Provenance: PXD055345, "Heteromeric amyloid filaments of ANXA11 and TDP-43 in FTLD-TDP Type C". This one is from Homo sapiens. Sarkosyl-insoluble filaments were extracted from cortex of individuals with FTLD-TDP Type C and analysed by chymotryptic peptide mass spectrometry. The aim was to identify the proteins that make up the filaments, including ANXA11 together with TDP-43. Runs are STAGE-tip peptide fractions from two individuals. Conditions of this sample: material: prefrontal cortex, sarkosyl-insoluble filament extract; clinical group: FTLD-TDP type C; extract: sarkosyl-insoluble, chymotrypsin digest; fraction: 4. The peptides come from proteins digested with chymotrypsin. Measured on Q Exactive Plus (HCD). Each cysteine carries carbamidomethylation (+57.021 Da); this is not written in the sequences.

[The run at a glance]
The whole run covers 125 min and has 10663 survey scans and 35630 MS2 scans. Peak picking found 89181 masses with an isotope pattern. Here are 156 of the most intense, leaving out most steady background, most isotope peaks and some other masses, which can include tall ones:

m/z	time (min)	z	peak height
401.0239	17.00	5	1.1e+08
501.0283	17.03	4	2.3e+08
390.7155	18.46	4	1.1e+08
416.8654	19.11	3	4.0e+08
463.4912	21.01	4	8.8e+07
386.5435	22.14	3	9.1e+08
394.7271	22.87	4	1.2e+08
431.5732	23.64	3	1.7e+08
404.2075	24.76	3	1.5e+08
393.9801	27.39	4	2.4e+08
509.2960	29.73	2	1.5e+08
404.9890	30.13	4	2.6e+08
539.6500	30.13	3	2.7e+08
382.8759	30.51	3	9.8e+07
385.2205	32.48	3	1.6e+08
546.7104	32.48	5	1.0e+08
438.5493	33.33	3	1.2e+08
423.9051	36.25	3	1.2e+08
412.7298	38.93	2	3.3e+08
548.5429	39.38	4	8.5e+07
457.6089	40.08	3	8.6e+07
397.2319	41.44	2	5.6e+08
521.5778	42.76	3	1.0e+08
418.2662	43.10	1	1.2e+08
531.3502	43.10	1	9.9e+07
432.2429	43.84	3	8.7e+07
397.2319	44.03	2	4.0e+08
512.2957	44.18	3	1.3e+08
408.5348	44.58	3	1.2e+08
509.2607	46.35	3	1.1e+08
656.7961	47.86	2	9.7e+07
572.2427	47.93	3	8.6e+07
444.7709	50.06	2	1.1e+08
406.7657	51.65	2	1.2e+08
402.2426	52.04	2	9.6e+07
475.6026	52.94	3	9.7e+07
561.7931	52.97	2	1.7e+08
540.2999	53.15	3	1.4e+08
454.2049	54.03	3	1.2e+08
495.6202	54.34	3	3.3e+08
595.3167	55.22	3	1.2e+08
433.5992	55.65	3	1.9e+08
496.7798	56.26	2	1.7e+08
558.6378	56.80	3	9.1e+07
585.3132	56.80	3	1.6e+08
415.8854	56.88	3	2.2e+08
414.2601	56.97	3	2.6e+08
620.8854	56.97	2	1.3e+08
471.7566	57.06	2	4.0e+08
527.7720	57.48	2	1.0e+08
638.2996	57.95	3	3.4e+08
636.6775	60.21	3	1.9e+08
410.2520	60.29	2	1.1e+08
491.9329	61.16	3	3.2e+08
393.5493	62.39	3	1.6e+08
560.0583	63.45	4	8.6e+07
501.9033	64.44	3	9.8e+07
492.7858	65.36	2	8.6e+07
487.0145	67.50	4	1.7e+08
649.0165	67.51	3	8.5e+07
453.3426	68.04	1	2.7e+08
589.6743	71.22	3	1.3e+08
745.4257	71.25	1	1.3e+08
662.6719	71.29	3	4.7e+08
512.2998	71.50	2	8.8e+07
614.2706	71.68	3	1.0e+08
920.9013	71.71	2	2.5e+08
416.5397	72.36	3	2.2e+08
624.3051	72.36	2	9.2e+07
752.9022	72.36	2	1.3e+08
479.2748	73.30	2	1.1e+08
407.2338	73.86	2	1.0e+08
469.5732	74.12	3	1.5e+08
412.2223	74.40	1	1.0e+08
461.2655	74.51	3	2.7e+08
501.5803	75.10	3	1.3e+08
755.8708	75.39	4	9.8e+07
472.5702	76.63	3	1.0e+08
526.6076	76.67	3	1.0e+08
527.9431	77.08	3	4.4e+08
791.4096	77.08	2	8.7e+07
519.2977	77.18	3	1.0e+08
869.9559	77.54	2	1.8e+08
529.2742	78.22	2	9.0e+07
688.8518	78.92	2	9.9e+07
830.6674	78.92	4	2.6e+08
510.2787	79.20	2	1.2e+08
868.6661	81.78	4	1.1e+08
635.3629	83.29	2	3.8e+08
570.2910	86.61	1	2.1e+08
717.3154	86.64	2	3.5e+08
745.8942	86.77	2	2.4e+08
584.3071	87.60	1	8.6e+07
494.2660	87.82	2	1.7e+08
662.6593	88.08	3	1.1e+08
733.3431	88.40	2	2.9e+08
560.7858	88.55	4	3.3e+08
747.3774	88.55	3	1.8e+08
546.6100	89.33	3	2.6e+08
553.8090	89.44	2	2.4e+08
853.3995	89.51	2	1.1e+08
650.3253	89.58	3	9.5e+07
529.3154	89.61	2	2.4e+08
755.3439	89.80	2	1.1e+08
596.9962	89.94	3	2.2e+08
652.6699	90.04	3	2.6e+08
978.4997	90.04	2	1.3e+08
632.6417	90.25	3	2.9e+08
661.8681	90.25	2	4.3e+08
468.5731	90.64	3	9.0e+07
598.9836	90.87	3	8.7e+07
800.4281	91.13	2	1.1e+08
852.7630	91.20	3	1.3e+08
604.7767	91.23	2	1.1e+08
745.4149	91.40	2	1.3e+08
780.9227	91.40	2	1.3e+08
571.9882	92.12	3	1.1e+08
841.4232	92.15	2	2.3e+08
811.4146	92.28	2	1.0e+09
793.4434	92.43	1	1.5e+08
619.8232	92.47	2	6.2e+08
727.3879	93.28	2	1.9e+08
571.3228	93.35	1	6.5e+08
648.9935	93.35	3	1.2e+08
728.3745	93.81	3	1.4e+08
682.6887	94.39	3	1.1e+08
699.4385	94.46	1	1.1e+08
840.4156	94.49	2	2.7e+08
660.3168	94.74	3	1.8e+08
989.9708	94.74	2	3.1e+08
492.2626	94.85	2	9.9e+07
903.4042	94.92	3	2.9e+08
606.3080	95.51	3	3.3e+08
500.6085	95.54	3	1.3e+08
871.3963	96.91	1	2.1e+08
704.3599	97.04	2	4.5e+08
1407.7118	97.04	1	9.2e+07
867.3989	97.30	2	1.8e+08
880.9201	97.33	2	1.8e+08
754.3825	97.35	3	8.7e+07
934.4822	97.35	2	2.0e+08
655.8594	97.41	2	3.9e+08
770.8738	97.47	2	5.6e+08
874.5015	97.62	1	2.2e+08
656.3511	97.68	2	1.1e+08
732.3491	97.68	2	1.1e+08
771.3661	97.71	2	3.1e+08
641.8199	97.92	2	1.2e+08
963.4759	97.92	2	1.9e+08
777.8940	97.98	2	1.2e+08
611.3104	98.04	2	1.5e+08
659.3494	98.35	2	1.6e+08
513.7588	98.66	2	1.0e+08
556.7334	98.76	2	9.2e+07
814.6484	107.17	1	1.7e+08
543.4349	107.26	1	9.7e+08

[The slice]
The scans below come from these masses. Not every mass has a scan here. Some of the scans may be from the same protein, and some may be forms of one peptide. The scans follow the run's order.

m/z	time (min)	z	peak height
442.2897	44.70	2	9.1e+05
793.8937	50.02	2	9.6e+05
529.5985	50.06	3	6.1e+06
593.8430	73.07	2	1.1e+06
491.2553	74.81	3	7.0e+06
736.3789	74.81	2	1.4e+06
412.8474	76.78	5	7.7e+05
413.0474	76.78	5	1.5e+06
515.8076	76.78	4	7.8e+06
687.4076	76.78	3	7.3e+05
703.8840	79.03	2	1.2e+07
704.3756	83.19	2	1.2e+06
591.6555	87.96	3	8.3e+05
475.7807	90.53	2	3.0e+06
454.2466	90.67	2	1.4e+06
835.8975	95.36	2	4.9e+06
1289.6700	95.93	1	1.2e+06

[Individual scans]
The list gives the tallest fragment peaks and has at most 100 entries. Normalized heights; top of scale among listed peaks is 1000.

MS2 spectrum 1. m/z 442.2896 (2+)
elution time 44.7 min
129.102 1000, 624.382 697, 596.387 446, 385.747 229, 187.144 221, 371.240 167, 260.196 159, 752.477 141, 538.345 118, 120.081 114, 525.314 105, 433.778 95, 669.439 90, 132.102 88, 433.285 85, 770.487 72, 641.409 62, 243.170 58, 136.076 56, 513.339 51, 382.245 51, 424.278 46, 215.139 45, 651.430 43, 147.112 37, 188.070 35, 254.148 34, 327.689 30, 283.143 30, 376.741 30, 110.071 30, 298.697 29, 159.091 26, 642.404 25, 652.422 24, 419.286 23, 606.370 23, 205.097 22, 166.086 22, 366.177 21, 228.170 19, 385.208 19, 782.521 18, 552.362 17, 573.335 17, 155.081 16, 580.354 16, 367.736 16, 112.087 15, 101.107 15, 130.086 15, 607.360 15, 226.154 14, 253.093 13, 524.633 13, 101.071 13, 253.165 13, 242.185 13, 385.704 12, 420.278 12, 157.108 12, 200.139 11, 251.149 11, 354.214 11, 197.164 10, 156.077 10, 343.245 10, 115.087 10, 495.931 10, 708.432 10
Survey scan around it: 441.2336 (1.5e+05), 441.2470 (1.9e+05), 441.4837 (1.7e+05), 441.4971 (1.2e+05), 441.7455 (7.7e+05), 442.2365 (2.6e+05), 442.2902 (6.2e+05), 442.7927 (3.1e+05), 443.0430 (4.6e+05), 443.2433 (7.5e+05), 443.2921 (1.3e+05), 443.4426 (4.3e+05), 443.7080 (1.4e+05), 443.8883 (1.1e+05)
Peptide call: TLRPGVKL (prob. 0.99)
Source protein: Non-selective voltage-gated ion channel VDAC3 (VDAC3, Q9Y277) (or a close relative)
Peak annotations: 101.107: imm K | 112.087: imm R-17 | 132.102: y1 | 155.081: internal-PG | 187.144: a2 | 215.139: b2 | 228.170: internal-VK | 242.185: y2-18 | 243.170: y2-17 | 254.148: internal-PGV | 260.196: y2 | 343.245: a3 | 354.214: b3-17 | 367.736: b7-18^2 | 371.240: b3 | 376.741: b7^2 | 382.245: internal-PGVK | 433.285: precursor-18^2 | 433.778: precursor-17^2 | 513.339: y5 | 525.314: b5 | 596.387: a6 | 606.370: b6-18 | 607.360: b6-17 | 624.382: b6 | 669.439: y6 | 752.477: b7 | 782.521: y7

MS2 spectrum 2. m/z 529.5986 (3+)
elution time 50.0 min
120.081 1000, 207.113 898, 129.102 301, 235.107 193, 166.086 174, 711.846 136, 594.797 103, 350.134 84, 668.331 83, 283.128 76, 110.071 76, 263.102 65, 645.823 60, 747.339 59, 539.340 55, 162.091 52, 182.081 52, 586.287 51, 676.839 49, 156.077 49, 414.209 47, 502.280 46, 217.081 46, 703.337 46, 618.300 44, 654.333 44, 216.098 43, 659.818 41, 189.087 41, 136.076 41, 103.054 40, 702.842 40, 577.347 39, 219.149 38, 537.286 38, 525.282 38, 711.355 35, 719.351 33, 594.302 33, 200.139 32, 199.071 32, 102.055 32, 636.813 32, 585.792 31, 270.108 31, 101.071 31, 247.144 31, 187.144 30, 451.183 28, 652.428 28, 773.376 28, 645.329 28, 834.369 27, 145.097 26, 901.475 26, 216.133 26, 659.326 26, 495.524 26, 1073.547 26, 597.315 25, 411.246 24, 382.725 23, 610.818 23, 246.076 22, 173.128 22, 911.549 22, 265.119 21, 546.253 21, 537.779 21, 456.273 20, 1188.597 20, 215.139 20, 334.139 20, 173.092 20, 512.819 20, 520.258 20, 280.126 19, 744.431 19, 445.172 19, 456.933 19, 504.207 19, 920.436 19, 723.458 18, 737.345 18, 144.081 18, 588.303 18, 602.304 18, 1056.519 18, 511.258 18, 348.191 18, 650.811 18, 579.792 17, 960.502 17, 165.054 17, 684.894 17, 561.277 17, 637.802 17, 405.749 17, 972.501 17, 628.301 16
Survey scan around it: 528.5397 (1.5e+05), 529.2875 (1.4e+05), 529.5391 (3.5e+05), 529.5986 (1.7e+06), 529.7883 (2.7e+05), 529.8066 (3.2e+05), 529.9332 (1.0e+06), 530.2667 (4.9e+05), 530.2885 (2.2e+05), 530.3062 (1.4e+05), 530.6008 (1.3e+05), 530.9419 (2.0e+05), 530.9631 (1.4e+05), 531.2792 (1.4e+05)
Peptide call: SFDTAKSKLSQNNF (prob. 0.99)
Source protein: Non-selective voltage-gated ion channel VDAC3 (VDAC3, Q9Y277)
Peak annotations: 101.071: imm Q | 120.081: imm F | 145.097: internal-TA-28 | 166.086: y1 | 173.092: internal-TA | 189.087: internal-DT-28 | 199.071: internal-DT-18 | 200.139: internal-AK | 207.113: a2 | 216.098: internal-SQ | 216.133: internal-KS | 217.081: internal-DT | 235.107: b2 | 263.102: y2-17 | 280.126: y2 | 350.134: b3 | 451.183: b4 | 504.207: b5-18 | 588.303: b11-18^2 | 597.315: b11^2 | 610.818: y11-17^2 | 645.329: b12-18^2 | 645.823: b12-17^2 | 654.333: b12^2 | 668.331: y12-17^2 | 676.839: y12^2 | 702.842: b13-17^2 | 703.337: b13-17^2 isotope | 711.355: b13^2 | 737.345: b7

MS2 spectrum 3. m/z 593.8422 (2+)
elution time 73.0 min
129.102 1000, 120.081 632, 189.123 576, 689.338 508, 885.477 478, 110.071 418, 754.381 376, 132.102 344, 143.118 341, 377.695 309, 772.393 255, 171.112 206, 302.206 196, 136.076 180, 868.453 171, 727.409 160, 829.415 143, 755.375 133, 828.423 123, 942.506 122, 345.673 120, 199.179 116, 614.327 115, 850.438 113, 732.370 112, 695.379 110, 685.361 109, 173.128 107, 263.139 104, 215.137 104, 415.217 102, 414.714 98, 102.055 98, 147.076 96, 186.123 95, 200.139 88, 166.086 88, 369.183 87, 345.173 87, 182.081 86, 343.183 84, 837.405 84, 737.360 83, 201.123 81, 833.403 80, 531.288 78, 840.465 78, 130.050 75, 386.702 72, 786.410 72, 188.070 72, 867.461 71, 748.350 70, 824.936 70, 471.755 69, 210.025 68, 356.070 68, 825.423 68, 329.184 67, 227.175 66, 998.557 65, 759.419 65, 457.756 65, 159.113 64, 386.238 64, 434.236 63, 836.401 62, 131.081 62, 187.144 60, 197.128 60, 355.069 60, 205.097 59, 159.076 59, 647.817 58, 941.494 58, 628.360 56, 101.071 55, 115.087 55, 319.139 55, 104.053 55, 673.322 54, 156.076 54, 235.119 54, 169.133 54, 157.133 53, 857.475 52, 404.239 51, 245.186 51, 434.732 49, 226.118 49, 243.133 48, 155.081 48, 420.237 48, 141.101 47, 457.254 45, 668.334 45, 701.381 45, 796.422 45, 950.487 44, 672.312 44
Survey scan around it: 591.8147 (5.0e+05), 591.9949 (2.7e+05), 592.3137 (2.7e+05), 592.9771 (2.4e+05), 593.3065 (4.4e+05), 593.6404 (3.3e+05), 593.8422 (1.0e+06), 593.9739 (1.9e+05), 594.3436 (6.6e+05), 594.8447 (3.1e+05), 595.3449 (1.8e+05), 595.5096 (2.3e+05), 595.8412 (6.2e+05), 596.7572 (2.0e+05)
Peptide call: SAKVNNASLIGL (prob. 0.99)
Source protein: Non-selective voltage-gated ion channel VDAC3 (VDAC3, Q9Y277)
Peak annotations: 131.081: a2 | 132.102: y1 | 159.076: b2 | 171.112: y2-18 | 189.123: y2 | 302.206: y3 | 343.183: b7^2 | 377.695: b8-18^2 | 386.238: b4 | 386.702: b8^2 | 434.236: b9-18^2 | 434.732: b9-17^2 | 614.327: b6 | 668.334: b7-17 | 685.361: b7 | 754.381: b8-18 | 772.393: b8 | 867.461: b9-18 | 868.453: b9-17 | 885.477: b9 | 998.557: b10

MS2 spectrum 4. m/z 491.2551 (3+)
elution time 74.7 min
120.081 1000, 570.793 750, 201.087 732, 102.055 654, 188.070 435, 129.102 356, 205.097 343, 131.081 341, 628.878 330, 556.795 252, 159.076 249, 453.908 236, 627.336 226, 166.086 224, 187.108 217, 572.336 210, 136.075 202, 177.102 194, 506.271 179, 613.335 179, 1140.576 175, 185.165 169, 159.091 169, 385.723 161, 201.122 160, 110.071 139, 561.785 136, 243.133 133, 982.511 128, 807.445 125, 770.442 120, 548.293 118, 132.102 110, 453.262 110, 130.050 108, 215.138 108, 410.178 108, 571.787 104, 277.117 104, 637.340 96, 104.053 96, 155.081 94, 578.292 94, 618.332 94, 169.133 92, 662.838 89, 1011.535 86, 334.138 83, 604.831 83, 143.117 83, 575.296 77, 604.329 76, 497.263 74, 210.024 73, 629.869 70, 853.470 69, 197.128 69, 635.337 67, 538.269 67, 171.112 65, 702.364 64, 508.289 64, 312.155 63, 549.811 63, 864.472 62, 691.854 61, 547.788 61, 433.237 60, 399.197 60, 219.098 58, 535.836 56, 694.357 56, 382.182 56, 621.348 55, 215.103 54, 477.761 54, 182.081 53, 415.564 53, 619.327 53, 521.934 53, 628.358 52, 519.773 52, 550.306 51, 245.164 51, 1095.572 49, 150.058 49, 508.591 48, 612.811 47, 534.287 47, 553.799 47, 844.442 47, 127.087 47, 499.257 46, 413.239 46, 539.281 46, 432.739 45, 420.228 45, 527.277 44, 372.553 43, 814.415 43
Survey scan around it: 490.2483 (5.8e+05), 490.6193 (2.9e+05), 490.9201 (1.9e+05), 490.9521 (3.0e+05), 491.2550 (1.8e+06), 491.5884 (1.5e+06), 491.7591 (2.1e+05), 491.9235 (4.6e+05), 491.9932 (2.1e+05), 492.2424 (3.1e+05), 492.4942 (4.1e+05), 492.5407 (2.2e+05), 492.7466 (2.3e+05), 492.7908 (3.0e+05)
Peptide call: SAGGHKVGLGFELEA (prob. 0.99)
Source protein: Non-selective voltage-gated ion channel VDAC3 (VDAC3, Q9Y277)
Peak annotations: 102.055: imm E | 110.071: imm H | 120.081: imm F | 131.081: a2 | 159.076: b2 | 201.087: y2-18 | 219.098: y2 | 334.138: internal-GFE | 382.182: a5 | 410.178: b5 | 432.739: b10^2 | 497.263: b11-18^2 | 506.271: b11^2 | 538.269: b6 | 561.785: b12-18^2 | 570.793: b12^2 | 618.332: b13-18^2 | 619.327: b7-18 | 627.336: b13^2 | 637.340: b7 | 691.854: b14^2 | 694.357: b8 | 807.445: b9 | 864.472: b10 | 1011.535: b11 | 1140.576: b12

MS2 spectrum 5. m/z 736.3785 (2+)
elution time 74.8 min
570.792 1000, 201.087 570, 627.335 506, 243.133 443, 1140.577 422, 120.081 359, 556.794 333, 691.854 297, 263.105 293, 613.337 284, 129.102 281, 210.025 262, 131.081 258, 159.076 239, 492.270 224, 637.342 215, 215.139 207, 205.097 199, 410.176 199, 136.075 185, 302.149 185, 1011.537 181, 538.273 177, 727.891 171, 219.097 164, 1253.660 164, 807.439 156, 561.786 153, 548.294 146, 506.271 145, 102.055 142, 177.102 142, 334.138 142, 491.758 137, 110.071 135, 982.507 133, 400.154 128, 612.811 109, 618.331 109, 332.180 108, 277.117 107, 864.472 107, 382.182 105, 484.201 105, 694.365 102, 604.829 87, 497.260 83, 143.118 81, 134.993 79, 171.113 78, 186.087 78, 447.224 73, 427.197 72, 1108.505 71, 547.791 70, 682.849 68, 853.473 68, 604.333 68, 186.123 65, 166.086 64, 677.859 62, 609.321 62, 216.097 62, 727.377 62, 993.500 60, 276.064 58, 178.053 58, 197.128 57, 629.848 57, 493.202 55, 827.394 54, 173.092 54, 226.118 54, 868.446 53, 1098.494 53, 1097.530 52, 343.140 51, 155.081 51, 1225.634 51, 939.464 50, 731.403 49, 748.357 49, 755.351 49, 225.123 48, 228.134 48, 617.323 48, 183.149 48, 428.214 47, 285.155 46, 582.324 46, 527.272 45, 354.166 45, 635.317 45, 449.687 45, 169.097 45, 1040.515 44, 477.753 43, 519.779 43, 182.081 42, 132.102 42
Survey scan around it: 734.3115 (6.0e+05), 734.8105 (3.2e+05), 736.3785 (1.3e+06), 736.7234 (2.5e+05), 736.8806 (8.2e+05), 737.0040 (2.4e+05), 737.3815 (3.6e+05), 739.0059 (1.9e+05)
Same neutral mass as scan 4, in a different charge state and at about the same time. Recurring here: scan 4's b10, b11, b11^2, b12, b12^2, b13^2, b14^2 and y2.
Peptide call: SAGGHKVGLGFELEA (prob. 0.99)
Source protein: Non-selective voltage-gated ion channel VDAC3 (VDAC3, Q9Y277)
Peak annotations: 102.055: imm E | 110.071: imm H | 120.081: imm F | 131.081: a2 | 143.118: internal-GL-28 | 159.076: b2 | 171.113: internal-GL | 177.102: internal-GF-28 | 186.087: internal-AGG | 201.087: y2-18 | 205.097: internal-GF | 215.139: internal-EL-28 | 216.097: b3 | 219.097: y2 | 225.123: internal-EL-18 | 228.134: internal-GLG | 243.133: internal-EL | 277.117: internal-FE | 332.180: y3 | 334.138: internal-GFE | 382.182: a5 | 410.176: b5 | 447.224: internal-LGFE | 497.260: b11-18^2 | 506.271: b11^2 | 538.273: b6 | 561.786: b12-18^2 | 570.792: b12^2 | 618.331: b13-18^2 | 627.335: b13^2 | 637.342: b7 | 682.849: b14-18^2 | 691.854: b14^2 | 694.365: b8 | 727.377: precursor-18^2 | 807.439: b9 | 864.472: b10 | 1011.537: b11 | 1140.577: b12 | 1253.660: b13

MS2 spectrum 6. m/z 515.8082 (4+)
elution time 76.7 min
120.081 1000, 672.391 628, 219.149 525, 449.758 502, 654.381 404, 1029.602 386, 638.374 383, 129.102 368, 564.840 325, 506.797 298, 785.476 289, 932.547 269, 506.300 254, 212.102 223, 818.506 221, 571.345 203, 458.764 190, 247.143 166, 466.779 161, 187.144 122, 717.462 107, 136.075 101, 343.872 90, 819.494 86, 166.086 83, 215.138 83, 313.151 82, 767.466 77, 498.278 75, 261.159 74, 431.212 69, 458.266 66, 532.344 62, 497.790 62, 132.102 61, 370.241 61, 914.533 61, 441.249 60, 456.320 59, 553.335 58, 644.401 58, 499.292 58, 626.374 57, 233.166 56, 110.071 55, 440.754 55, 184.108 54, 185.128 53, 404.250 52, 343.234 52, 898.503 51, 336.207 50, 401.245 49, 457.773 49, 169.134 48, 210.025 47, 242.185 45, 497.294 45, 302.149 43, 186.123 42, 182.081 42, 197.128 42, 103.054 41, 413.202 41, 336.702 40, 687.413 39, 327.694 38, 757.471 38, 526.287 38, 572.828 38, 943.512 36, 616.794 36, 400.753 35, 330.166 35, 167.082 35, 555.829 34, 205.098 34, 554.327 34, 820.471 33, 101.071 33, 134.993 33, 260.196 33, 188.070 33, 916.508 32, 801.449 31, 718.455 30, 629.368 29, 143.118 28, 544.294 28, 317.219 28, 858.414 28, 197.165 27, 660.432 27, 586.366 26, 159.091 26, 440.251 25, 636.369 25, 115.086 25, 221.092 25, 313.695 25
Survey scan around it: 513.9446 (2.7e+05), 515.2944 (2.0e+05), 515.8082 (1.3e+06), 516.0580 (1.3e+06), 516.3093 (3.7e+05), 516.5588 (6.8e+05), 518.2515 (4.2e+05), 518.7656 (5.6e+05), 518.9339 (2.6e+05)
Peptide call: KLTLDTIFVPNTGKKSGKL (prob. 0.99)
Source protein: Non-selective voltage-gated ion channel VDAC3 (VDAC3, Q9Y277)
Peak annotations: 120.081: imm F | 132.102: y1 | 169.134: internal-VP-28 | 184.108: internal-PN-28 | 186.123: internal-GK | 187.144: internal-LT-28 | 197.128: internal-VP | 212.102: internal-PN | 215.138: internal-LT | 219.149: internal-FV-28 | 233.166: internal-IF-28 | 242.185: b2 | 247.143: internal-FV | 260.196: y2 | 261.159: internal-IF | 313.151: internal-PNT | 317.219: y3 | 327.694: b6-18^2 | 330.166: internal-TLD | 336.702: b6^2 | 343.234: b3 | 343.872: y10^3 | 400.753: y8-18^2 | 401.245: y8-17^2 | 404.250: y4 | 431.212: internal-TLDT | 456.320: b4 | 457.773: b8-18^2 | 458.266: b8-17^2 | 466.779: b8^2 | 497.294: y14^3 | 506.300: y10-18^2 | 506.797: y10-17^2 | 532.344: y5 | 553.335: b5-18 | 555.829: b10-18^2 | 564.840: b10^2 | 571.345: b5 | 629.368: y12-18^2 | 638.374: y12^2 | 644.401: a6 | 654.381: b6-18 | 660.432: y6 | 672.391: b6 | 717.462: y7 | 767.466: b7-18 | 785.476: b7 | 818.506: y8 | 820.471: b15-17^2 | 914.533: b8-18 | 932.547: b8 | 1029.602: y10

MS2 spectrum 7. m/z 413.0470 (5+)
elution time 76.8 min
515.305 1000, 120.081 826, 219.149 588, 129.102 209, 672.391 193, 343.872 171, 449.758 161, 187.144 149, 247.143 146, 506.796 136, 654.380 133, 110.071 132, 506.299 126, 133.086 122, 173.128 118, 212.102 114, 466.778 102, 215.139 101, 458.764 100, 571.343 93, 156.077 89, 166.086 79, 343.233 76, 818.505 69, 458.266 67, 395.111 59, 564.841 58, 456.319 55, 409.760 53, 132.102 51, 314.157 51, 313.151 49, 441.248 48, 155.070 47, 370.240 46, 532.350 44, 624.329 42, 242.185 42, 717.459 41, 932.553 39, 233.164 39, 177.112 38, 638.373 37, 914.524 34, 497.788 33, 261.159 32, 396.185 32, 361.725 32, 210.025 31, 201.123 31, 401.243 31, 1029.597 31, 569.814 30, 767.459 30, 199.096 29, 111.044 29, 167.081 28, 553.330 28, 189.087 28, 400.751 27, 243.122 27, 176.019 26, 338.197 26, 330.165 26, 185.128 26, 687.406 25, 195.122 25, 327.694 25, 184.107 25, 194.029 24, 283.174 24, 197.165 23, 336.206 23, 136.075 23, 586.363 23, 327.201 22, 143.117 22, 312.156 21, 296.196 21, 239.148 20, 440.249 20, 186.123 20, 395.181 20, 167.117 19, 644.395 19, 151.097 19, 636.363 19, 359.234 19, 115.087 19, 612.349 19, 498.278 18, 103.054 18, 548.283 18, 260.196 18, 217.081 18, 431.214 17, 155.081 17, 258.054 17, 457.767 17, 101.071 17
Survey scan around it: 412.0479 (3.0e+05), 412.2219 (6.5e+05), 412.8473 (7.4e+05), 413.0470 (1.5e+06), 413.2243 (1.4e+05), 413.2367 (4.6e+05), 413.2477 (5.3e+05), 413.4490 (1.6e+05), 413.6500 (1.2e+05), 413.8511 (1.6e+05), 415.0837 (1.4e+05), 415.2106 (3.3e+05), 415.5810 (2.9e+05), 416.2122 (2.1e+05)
Peptide call: KLTLDTIFVPNTGKKSGKL selected as M+1 (prob. 0.99)
Source protein: Non-selective voltage-gated ion channel VDAC3 (VDAC3, Q9Y277)
Peak annotations: 120.081: imm F | 132.102: y1 | 184.107: internal-PN-28 | 186.123: internal-GK | 187.144: internal-LT-28 | 189.087: internal-DT-28 | 212.102: internal-PN | 215.139: internal-LT | 217.081: internal-DT | 219.149: internal-FV-28 | 233.164: internal-IF-28 | 242.185: b2 | 247.143: internal-FV | 260.196: y2 | 261.159: internal-IF | 312.156: internal-TLD-18 | 313.151: internal-PNT | 327.694: b6-18^2 | 330.165: internal-TLD | 343.233: b3 | 343.872: y10^3 | 359.234: y7^2 | 400.751: y8-18^2 | 401.243: y8-17^2 | 409.760: y8^2 | 431.214: internal-TLDT | 456.319: b4 | 457.767: b8-18^2 | 458.266: b8-17^2 | 458.764: b8-17^2 isotope | 466.778: b8^2 | 506.299: y10-18^2 | 506.796: y10-17^2 | 515.305: y10^2 | 532.350: y5 | 553.330: b5-18 | 564.841: b10^2 | 571.343: b5 | 638.373: y12^2 | 644.395: a6 | 654.380: b6-18 | 672.391: b6 | 687.406: precursor^3 | 717.459: y7 | 767.459: b7-18 | 818.505: y8 | 914.524: b8-18 | 1029.597: y10

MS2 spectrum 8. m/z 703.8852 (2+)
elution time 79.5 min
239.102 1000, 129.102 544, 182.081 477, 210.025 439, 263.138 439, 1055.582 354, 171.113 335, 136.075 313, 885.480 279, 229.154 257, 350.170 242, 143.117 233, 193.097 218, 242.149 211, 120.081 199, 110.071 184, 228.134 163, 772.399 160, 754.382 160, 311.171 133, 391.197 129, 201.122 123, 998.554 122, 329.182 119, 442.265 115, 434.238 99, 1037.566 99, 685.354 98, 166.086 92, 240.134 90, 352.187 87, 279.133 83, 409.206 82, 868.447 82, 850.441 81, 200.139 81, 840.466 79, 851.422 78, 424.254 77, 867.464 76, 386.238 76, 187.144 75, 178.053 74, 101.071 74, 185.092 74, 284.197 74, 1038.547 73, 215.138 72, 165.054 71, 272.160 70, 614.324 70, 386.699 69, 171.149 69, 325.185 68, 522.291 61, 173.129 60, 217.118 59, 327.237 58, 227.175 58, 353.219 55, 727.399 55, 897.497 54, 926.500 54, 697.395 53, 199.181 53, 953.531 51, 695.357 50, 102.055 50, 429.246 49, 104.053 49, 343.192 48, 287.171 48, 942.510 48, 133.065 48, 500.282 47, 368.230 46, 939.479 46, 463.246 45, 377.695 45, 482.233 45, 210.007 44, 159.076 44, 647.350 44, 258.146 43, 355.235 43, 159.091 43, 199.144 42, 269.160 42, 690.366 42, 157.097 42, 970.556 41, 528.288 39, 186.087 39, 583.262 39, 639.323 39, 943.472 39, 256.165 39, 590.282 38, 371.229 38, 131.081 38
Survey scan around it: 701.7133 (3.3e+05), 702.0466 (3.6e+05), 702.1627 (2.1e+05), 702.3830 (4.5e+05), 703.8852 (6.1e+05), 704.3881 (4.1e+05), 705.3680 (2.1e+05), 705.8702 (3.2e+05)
Against scan 3, the neutral mass is about 220.09 Da heavier. Recurring here: scan 3's b2, b4, b6, b7, b8, b8^2, b9 and b10. Shifted by that mass: that scan's y1 to 352.187 (y3 here), y2 to 409.206 (y4 here), y3 to 522.291 (y5 here).
Peptide call: SAKVNNASLIGLGY (prob. 0.99)
Source protein: Non-selective voltage-gated ion channel VDAC3 (VDAC3, Q9Y277)
Peak annotations: 131.081: a2 | 136.075: imm Y | 159.076: b2 | 182.081: y1 | 228.134: internal-GLG | 239.102: y2 | 269.160: b3-18 | 272.160: internal-ASL | 284.197: internal-LIG | 287.171: b3 | 352.187: y3 | 368.230: b4-18 | 371.229: internal-SLIG | 377.695: b8-18^2 | 386.238: b4 | 386.699: b8^2 | 391.197: y4-18 | 409.206: y4 | 434.238: b9-18^2 | 500.282: b5 | 522.291: y5 | 614.324: b6 | 685.354: b7 | 754.382: b8-18 | 772.399: b8 | 867.464: b9-18 | 868.447: b9-17 | 885.480: b9 | 998.554: b10 | 1037.566: b11-18 | 1038.547: b11-17 | 1055.582: b11

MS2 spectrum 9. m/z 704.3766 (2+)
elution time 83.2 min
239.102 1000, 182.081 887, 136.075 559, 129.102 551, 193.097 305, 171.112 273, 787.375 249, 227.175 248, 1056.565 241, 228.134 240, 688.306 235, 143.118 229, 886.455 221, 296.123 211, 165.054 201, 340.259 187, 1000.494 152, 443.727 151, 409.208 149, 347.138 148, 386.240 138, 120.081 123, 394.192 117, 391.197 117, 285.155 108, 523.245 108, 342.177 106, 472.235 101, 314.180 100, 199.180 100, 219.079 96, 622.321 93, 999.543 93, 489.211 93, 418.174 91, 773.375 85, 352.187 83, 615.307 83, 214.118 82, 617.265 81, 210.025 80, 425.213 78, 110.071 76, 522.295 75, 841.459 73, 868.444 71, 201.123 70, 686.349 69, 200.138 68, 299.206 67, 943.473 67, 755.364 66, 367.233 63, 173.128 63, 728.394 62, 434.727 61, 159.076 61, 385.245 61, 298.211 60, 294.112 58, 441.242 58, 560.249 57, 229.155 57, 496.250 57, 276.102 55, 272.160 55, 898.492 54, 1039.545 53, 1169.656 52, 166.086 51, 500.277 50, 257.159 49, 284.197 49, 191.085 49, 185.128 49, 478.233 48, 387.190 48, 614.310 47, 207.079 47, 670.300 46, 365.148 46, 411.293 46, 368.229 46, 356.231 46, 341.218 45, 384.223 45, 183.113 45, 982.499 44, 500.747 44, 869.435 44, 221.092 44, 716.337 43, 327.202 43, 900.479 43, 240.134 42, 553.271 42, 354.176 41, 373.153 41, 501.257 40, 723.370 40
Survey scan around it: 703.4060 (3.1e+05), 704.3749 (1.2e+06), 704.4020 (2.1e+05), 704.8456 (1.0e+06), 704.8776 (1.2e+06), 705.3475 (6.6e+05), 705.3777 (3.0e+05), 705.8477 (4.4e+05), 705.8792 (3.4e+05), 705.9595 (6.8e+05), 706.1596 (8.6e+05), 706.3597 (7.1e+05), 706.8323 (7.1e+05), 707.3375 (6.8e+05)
Relative to scan 8, the neutral mass is about 0.98 Da heavier. Recurring here: scan 8's b2, b4, y1, y2, y3, y4 and y5. Shifted by that mass, divided by the ion's charge: that scan's b5 to 501.257, b6 to 615.307, b7 to 686.349, b8 to 773.375, b8^2 to 387.190.
Peptide call: SAKVN(+0.98)NASLIGLGY (prob. 0.70); alternatively SAKVNN(+0.98)ASLIGLGY (prob. 0.30)
Source protein: Non-selective voltage-gated ion channel VDAC3 (VDAC3, Q9Y277)
Peak annotations for the first candidate: 136.075: imm Y | 159.076: b2 | 182.081: y1 | 221.092: y2-18 | 228.134: internal-GLG | 239.102: y2 | 272.160: internal-ASL | 284.197: internal-LIG | 299.206: internal-AKV | 341.218: internal-IGLG | 352.187: y3 | 368.229: b4-18 | 385.245: internal-ASLI | 386.240: b4 | 387.190: b8^2 | 391.197: y4-18 | 409.208: y4 | 434.727: b9-18^2 | 443.727: b9^2 | 500.277: b10^2 | 501.257: b5 | 522.295: y5 | 615.307: b6 | 686.349: b7 | 755.364: b8-18 | 773.375: b8 | 868.444: b9-18 | 869.435: b9-17 | 886.455: b9 | 999.543: b10 | 1039.545: b11-17 | 1056.565: b11 | 1169.656: b12

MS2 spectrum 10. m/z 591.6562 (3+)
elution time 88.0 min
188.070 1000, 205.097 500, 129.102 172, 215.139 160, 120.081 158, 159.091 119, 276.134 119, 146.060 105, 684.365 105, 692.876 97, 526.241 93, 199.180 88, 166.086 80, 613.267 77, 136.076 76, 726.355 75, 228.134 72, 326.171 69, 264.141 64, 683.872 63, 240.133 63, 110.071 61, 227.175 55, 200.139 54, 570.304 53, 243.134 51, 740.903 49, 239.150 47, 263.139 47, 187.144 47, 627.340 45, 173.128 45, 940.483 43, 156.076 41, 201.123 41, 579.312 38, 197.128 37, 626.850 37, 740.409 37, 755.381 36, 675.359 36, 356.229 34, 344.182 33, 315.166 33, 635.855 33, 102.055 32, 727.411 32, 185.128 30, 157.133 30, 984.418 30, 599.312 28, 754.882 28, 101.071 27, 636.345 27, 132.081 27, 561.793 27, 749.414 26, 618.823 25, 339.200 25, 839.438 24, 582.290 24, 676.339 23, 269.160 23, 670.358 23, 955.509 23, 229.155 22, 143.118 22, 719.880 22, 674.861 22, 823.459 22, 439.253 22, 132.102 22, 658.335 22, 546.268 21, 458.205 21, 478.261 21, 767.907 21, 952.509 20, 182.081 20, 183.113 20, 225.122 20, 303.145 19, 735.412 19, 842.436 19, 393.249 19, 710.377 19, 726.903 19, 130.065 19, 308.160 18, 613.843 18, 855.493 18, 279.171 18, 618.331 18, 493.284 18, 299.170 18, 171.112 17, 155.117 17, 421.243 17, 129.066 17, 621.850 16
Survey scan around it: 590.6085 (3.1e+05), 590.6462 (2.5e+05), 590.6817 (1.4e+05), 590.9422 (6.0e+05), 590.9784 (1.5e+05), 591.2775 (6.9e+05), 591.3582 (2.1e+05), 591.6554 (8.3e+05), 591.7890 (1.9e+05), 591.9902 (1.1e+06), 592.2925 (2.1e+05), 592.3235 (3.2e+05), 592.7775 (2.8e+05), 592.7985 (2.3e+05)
Peptide call: QKVNEKIETSINLAW (prob. 0.99)
Source protein: Non-selective voltage-gated ion channel VDAC3 (VDAC3, Q9Y277)
Peak annotations: 101.071: a1 | 102.055: imm E | 120.081: b2-18^2 | 159.091: imm W | 205.097: y1 | 239.150: b2-18 | 240.133: b2-17 | 276.134: y2 | 299.170: internal-NLA | 315.166: internal-SIN | 326.171: internal-IET-18 | 339.200: b3-17 | 344.182: internal-IET | 356.229: b3 | 570.304: b10-18^2 | 579.312: b10^2 | 582.290: b5-17 | 599.312: b5 | 626.850: b11-18^2 | 627.340: b11-17^2 | 635.855: b11^2 | 683.872: b12-18^2 | 684.365: b12-17^2 | 692.876: b12^2 | 710.377: b6-17 | 727.411: b6 | 740.409: b13-18^2 | 740.903: b13-17^2 | 749.414: b13^2 | 823.459: b7-17 | 952.509: b8-17

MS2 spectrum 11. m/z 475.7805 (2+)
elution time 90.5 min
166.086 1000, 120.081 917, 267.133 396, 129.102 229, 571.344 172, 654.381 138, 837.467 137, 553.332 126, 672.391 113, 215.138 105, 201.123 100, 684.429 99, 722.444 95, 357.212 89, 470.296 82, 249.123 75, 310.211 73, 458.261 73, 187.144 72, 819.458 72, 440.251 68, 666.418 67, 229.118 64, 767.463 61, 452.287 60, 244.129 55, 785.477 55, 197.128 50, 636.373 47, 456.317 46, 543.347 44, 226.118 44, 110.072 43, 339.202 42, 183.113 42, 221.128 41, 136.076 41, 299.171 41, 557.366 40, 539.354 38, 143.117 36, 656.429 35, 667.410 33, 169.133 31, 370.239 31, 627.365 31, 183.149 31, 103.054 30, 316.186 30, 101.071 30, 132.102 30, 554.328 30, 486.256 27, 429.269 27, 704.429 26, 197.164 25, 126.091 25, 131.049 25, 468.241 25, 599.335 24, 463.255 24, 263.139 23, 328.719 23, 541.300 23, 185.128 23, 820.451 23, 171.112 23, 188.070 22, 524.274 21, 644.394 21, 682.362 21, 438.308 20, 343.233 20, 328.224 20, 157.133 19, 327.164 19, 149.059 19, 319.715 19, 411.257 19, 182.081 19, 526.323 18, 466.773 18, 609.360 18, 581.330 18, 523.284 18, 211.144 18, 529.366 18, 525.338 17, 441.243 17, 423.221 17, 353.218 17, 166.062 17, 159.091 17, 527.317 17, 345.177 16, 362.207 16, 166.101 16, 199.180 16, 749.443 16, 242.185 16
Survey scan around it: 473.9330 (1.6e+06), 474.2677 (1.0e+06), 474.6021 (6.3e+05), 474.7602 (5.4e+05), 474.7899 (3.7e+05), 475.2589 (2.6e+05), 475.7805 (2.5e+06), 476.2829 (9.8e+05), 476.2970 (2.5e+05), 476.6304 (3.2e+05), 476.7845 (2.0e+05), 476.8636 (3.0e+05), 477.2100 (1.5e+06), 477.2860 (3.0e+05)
Peptide call: IDKLTLTF (prob. 0.90)
Peak annotations: 120.081: imm F | 166.086: y1 | 187.144: internal-LT-28 | 197.128: internal-LT-18 | 201.123: a2 | 215.138: internal-LT | 229.118: b2 | 242.185: internal-KL | 244.129: internal-DK | 249.123: y2-18 | 267.133: y2 | 310.211: internal-LTL-18 | 316.186: internal-TLT | 328.224: internal-LTL | 339.202: b3-18 | 343.233: internal-KLT | 357.212: b3 | 362.207: y3-18 | 429.269: internal-LTLT | 452.287: b4-18 | 456.317: internal-KLTL | 458.261: internal-DKLT | 463.255: y4-18 | 466.773: precursor-18^2 | 470.296: b4 | 543.347: a5 | 553.332: b5-18 | 571.344: b5 | 656.429: a6 | 666.418: b6-18 | 684.429: b6 | 704.429: y6-18 | 722.444: y6 | 767.463: b7-18 | 785.477: b7 | 819.458: y7-18 | 820.451: y7-17 | 837.467: y7

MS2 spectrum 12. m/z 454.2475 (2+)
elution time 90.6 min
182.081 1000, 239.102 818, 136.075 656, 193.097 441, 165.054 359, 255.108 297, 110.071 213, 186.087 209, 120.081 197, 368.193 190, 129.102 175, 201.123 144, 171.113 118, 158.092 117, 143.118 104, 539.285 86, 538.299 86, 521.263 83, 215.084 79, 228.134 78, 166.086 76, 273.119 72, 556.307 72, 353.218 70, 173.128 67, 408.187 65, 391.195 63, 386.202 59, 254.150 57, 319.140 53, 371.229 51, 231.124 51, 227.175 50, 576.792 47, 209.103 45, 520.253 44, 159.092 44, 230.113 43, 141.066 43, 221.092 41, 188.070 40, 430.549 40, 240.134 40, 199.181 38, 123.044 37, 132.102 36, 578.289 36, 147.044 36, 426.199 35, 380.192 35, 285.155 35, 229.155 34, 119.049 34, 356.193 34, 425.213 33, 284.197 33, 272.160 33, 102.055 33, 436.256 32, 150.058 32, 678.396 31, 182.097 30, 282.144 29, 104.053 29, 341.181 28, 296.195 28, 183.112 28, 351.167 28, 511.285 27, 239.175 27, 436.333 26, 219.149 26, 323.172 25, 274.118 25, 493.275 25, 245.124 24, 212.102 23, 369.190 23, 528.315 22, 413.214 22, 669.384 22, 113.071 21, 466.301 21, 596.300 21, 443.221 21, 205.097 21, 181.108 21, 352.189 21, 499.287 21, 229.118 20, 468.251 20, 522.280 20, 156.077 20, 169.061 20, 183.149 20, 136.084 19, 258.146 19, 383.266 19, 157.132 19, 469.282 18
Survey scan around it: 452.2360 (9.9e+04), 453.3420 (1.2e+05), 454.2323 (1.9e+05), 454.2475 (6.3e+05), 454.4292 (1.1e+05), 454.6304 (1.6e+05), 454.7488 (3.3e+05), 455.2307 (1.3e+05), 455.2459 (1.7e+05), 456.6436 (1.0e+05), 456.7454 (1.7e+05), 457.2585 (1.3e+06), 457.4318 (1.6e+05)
Relative to scan 8, the neutral mass is about 499.28 Da lighter. Recurring here: scan 8's y1, y2 and y3. Shifted by that mass: that scan's b8 to 273.119 (b3 here), b9 to 386.202 (b4 here), b10 to 499.287 (b5 here), b11 to 556.307 (b6 here).
Peptide call: NASLIGLGY (prob. 0.99)
Source protein: Non-selective voltage-gated ion channel VDAC3 (VDAC3, Q9Y277)
Peak annotations: 136.075: imm Y | 143.118: internal-IG-28 | 158.092: a2 | 169.061: b2-17 | 171.113: internal-IG | 173.128: internal-SL-28 | 182.081: y1 | 183.112: internal-SL-18 | 186.087: b2 | 199.181: internal-LI-28 | 201.123: internal-SL | 221.092: y2-18 | 227.175: internal-LI | 228.134: internal-GLG | 239.102: y2 | 245.124: a3 | 254.150: internal-ASL-18 | 255.108: b3-18 | 272.160: internal-ASL | 273.119: b3 | 284.197: internal-LIG | 352.189: y3 | 368.193: b4-18 | 371.229: internal-SLIG | 386.202: b4 | 391.195: y4-18 | 499.287: b5 | 528.315: a6 | 538.299: b6-18 | 539.285: b6-17 | 556.307: b6 | 669.384: b7

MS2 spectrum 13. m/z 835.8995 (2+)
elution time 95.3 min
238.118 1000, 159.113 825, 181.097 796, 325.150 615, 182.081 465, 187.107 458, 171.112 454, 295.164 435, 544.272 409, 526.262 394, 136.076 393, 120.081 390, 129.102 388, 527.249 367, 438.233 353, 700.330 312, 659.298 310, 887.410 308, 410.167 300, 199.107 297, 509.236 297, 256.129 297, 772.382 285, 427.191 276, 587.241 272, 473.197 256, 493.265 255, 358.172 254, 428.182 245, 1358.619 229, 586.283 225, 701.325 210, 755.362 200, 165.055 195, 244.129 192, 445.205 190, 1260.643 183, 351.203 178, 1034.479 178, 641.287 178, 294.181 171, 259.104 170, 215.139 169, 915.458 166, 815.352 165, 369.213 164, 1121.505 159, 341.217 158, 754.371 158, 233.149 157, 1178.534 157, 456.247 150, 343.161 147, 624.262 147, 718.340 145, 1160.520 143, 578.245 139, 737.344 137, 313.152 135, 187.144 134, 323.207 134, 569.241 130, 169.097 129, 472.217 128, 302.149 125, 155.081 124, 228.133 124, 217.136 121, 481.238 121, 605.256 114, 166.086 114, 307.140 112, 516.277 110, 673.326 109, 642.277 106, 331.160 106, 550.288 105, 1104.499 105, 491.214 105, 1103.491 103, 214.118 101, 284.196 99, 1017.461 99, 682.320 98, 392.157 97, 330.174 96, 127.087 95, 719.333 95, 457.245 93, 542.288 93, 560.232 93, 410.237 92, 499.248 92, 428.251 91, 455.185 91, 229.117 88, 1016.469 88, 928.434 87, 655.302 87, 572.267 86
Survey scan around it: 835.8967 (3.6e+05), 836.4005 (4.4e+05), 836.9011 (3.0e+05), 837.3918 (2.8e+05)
Peptide call: SVGSNVDIDFSGPTIY (prob. 0.99)
Source protein: Non-selective voltage-gated ion channel VDAC3 (VDAC3, Q9Y277)
Peak annotations: 120.081: imm F | 127.087: internal-GP-28 | 136.076: imm Y | 155.081: internal-GP | 159.113: a2 | 169.097: b2-18 | 171.112: internal-PT-28 | 181.097: internal-PT-18 | 182.081: y1 | 187.107: b2 | 187.144: internal-TI-28 | 199.107: internal-PT | 214.118: internal-NV | 215.139: internal-TI | 229.117: internal-DI | 238.118: internal-GPT-18 | 244.129: b3 | 256.129: internal-GPT | 259.104: internal-GSN | 295.164: y2 | 313.152: b4-18 | 331.160: b4 | 343.161: internal-SGPT | 358.172: internal-VGSN | 369.213: internal-GPTI | 427.191: b5-18 | 428.182: b5-17 | 445.205: b5 | 491.214: internal-DIDF | 493.265: y4 | 516.277: a6 | 526.262: b6-18 | 527.249: b6-17 | 544.272: b6 | 550.288: y5 | 641.287: b7-18 | 642.277: b7-17 | 659.298: b7 | 754.371: b8-18 | 755.362: b8-17 | 772.382: b8 | 887.410: b9 | 1016.469: b10-18 | 1034.479: b10 | 1103.491: b11-18 | 1104.499: b11-18 isotope | 1121.505: b11 | 1160.520: b12-18 | 1178.534: b12 | 1358.619: b14-18

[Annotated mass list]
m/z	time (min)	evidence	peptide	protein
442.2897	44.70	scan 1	TLRPGVKL	VDAC3 (or a close relative)
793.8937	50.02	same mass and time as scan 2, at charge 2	SFDTAKSKLSQNNF	VDAC3
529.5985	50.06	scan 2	SFDTAKSKLSQNNF	VDAC3
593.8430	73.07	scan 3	SAKVNNASLIGL	VDAC3
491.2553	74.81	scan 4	SAGGHKVGLGFELEA	VDAC3
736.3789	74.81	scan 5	SAGGHKVGLGFELEA	VDAC3
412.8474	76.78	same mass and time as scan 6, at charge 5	KLTLDTIFVPNTGKKSGKL	VDAC3
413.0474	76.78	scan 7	KLTLDTIFVPNTGKKSGKL selected as M+1	VDAC3
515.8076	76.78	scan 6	KLTLDTIFVPNTGKKSGKL	VDAC3
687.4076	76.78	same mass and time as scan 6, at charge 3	KLTLDTIFVPNTGKKSGKL	VDAC3
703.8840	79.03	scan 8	SAKVNNASLIGLGY	VDAC3
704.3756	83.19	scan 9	SAKVN(+0.98)NASLIGLGY (site uncertain)	VDAC3
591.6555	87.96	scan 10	QKVNEKIETSINLAW	VDAC3
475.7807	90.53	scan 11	IDKLTLTF	-
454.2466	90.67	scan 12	NASLIGLGY	VDAC3
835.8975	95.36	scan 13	SVGSNVDIDFSGPTIY	VDAC3
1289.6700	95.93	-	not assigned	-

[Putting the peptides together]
- Scans 1, 2, 3, 4, 5, 6, 7, 8, 9, 10, 12 and 13: 9 peptides of Non-selective voltage-gated ion channel VDAC3 (VDAC3, Q9Y277). These scans cover residues 96-114, 124-139, 156-169, 196-210, 234-247, 250-257 and 269-283 of its 283 residues. 1 of the peptides could also come from a close relative.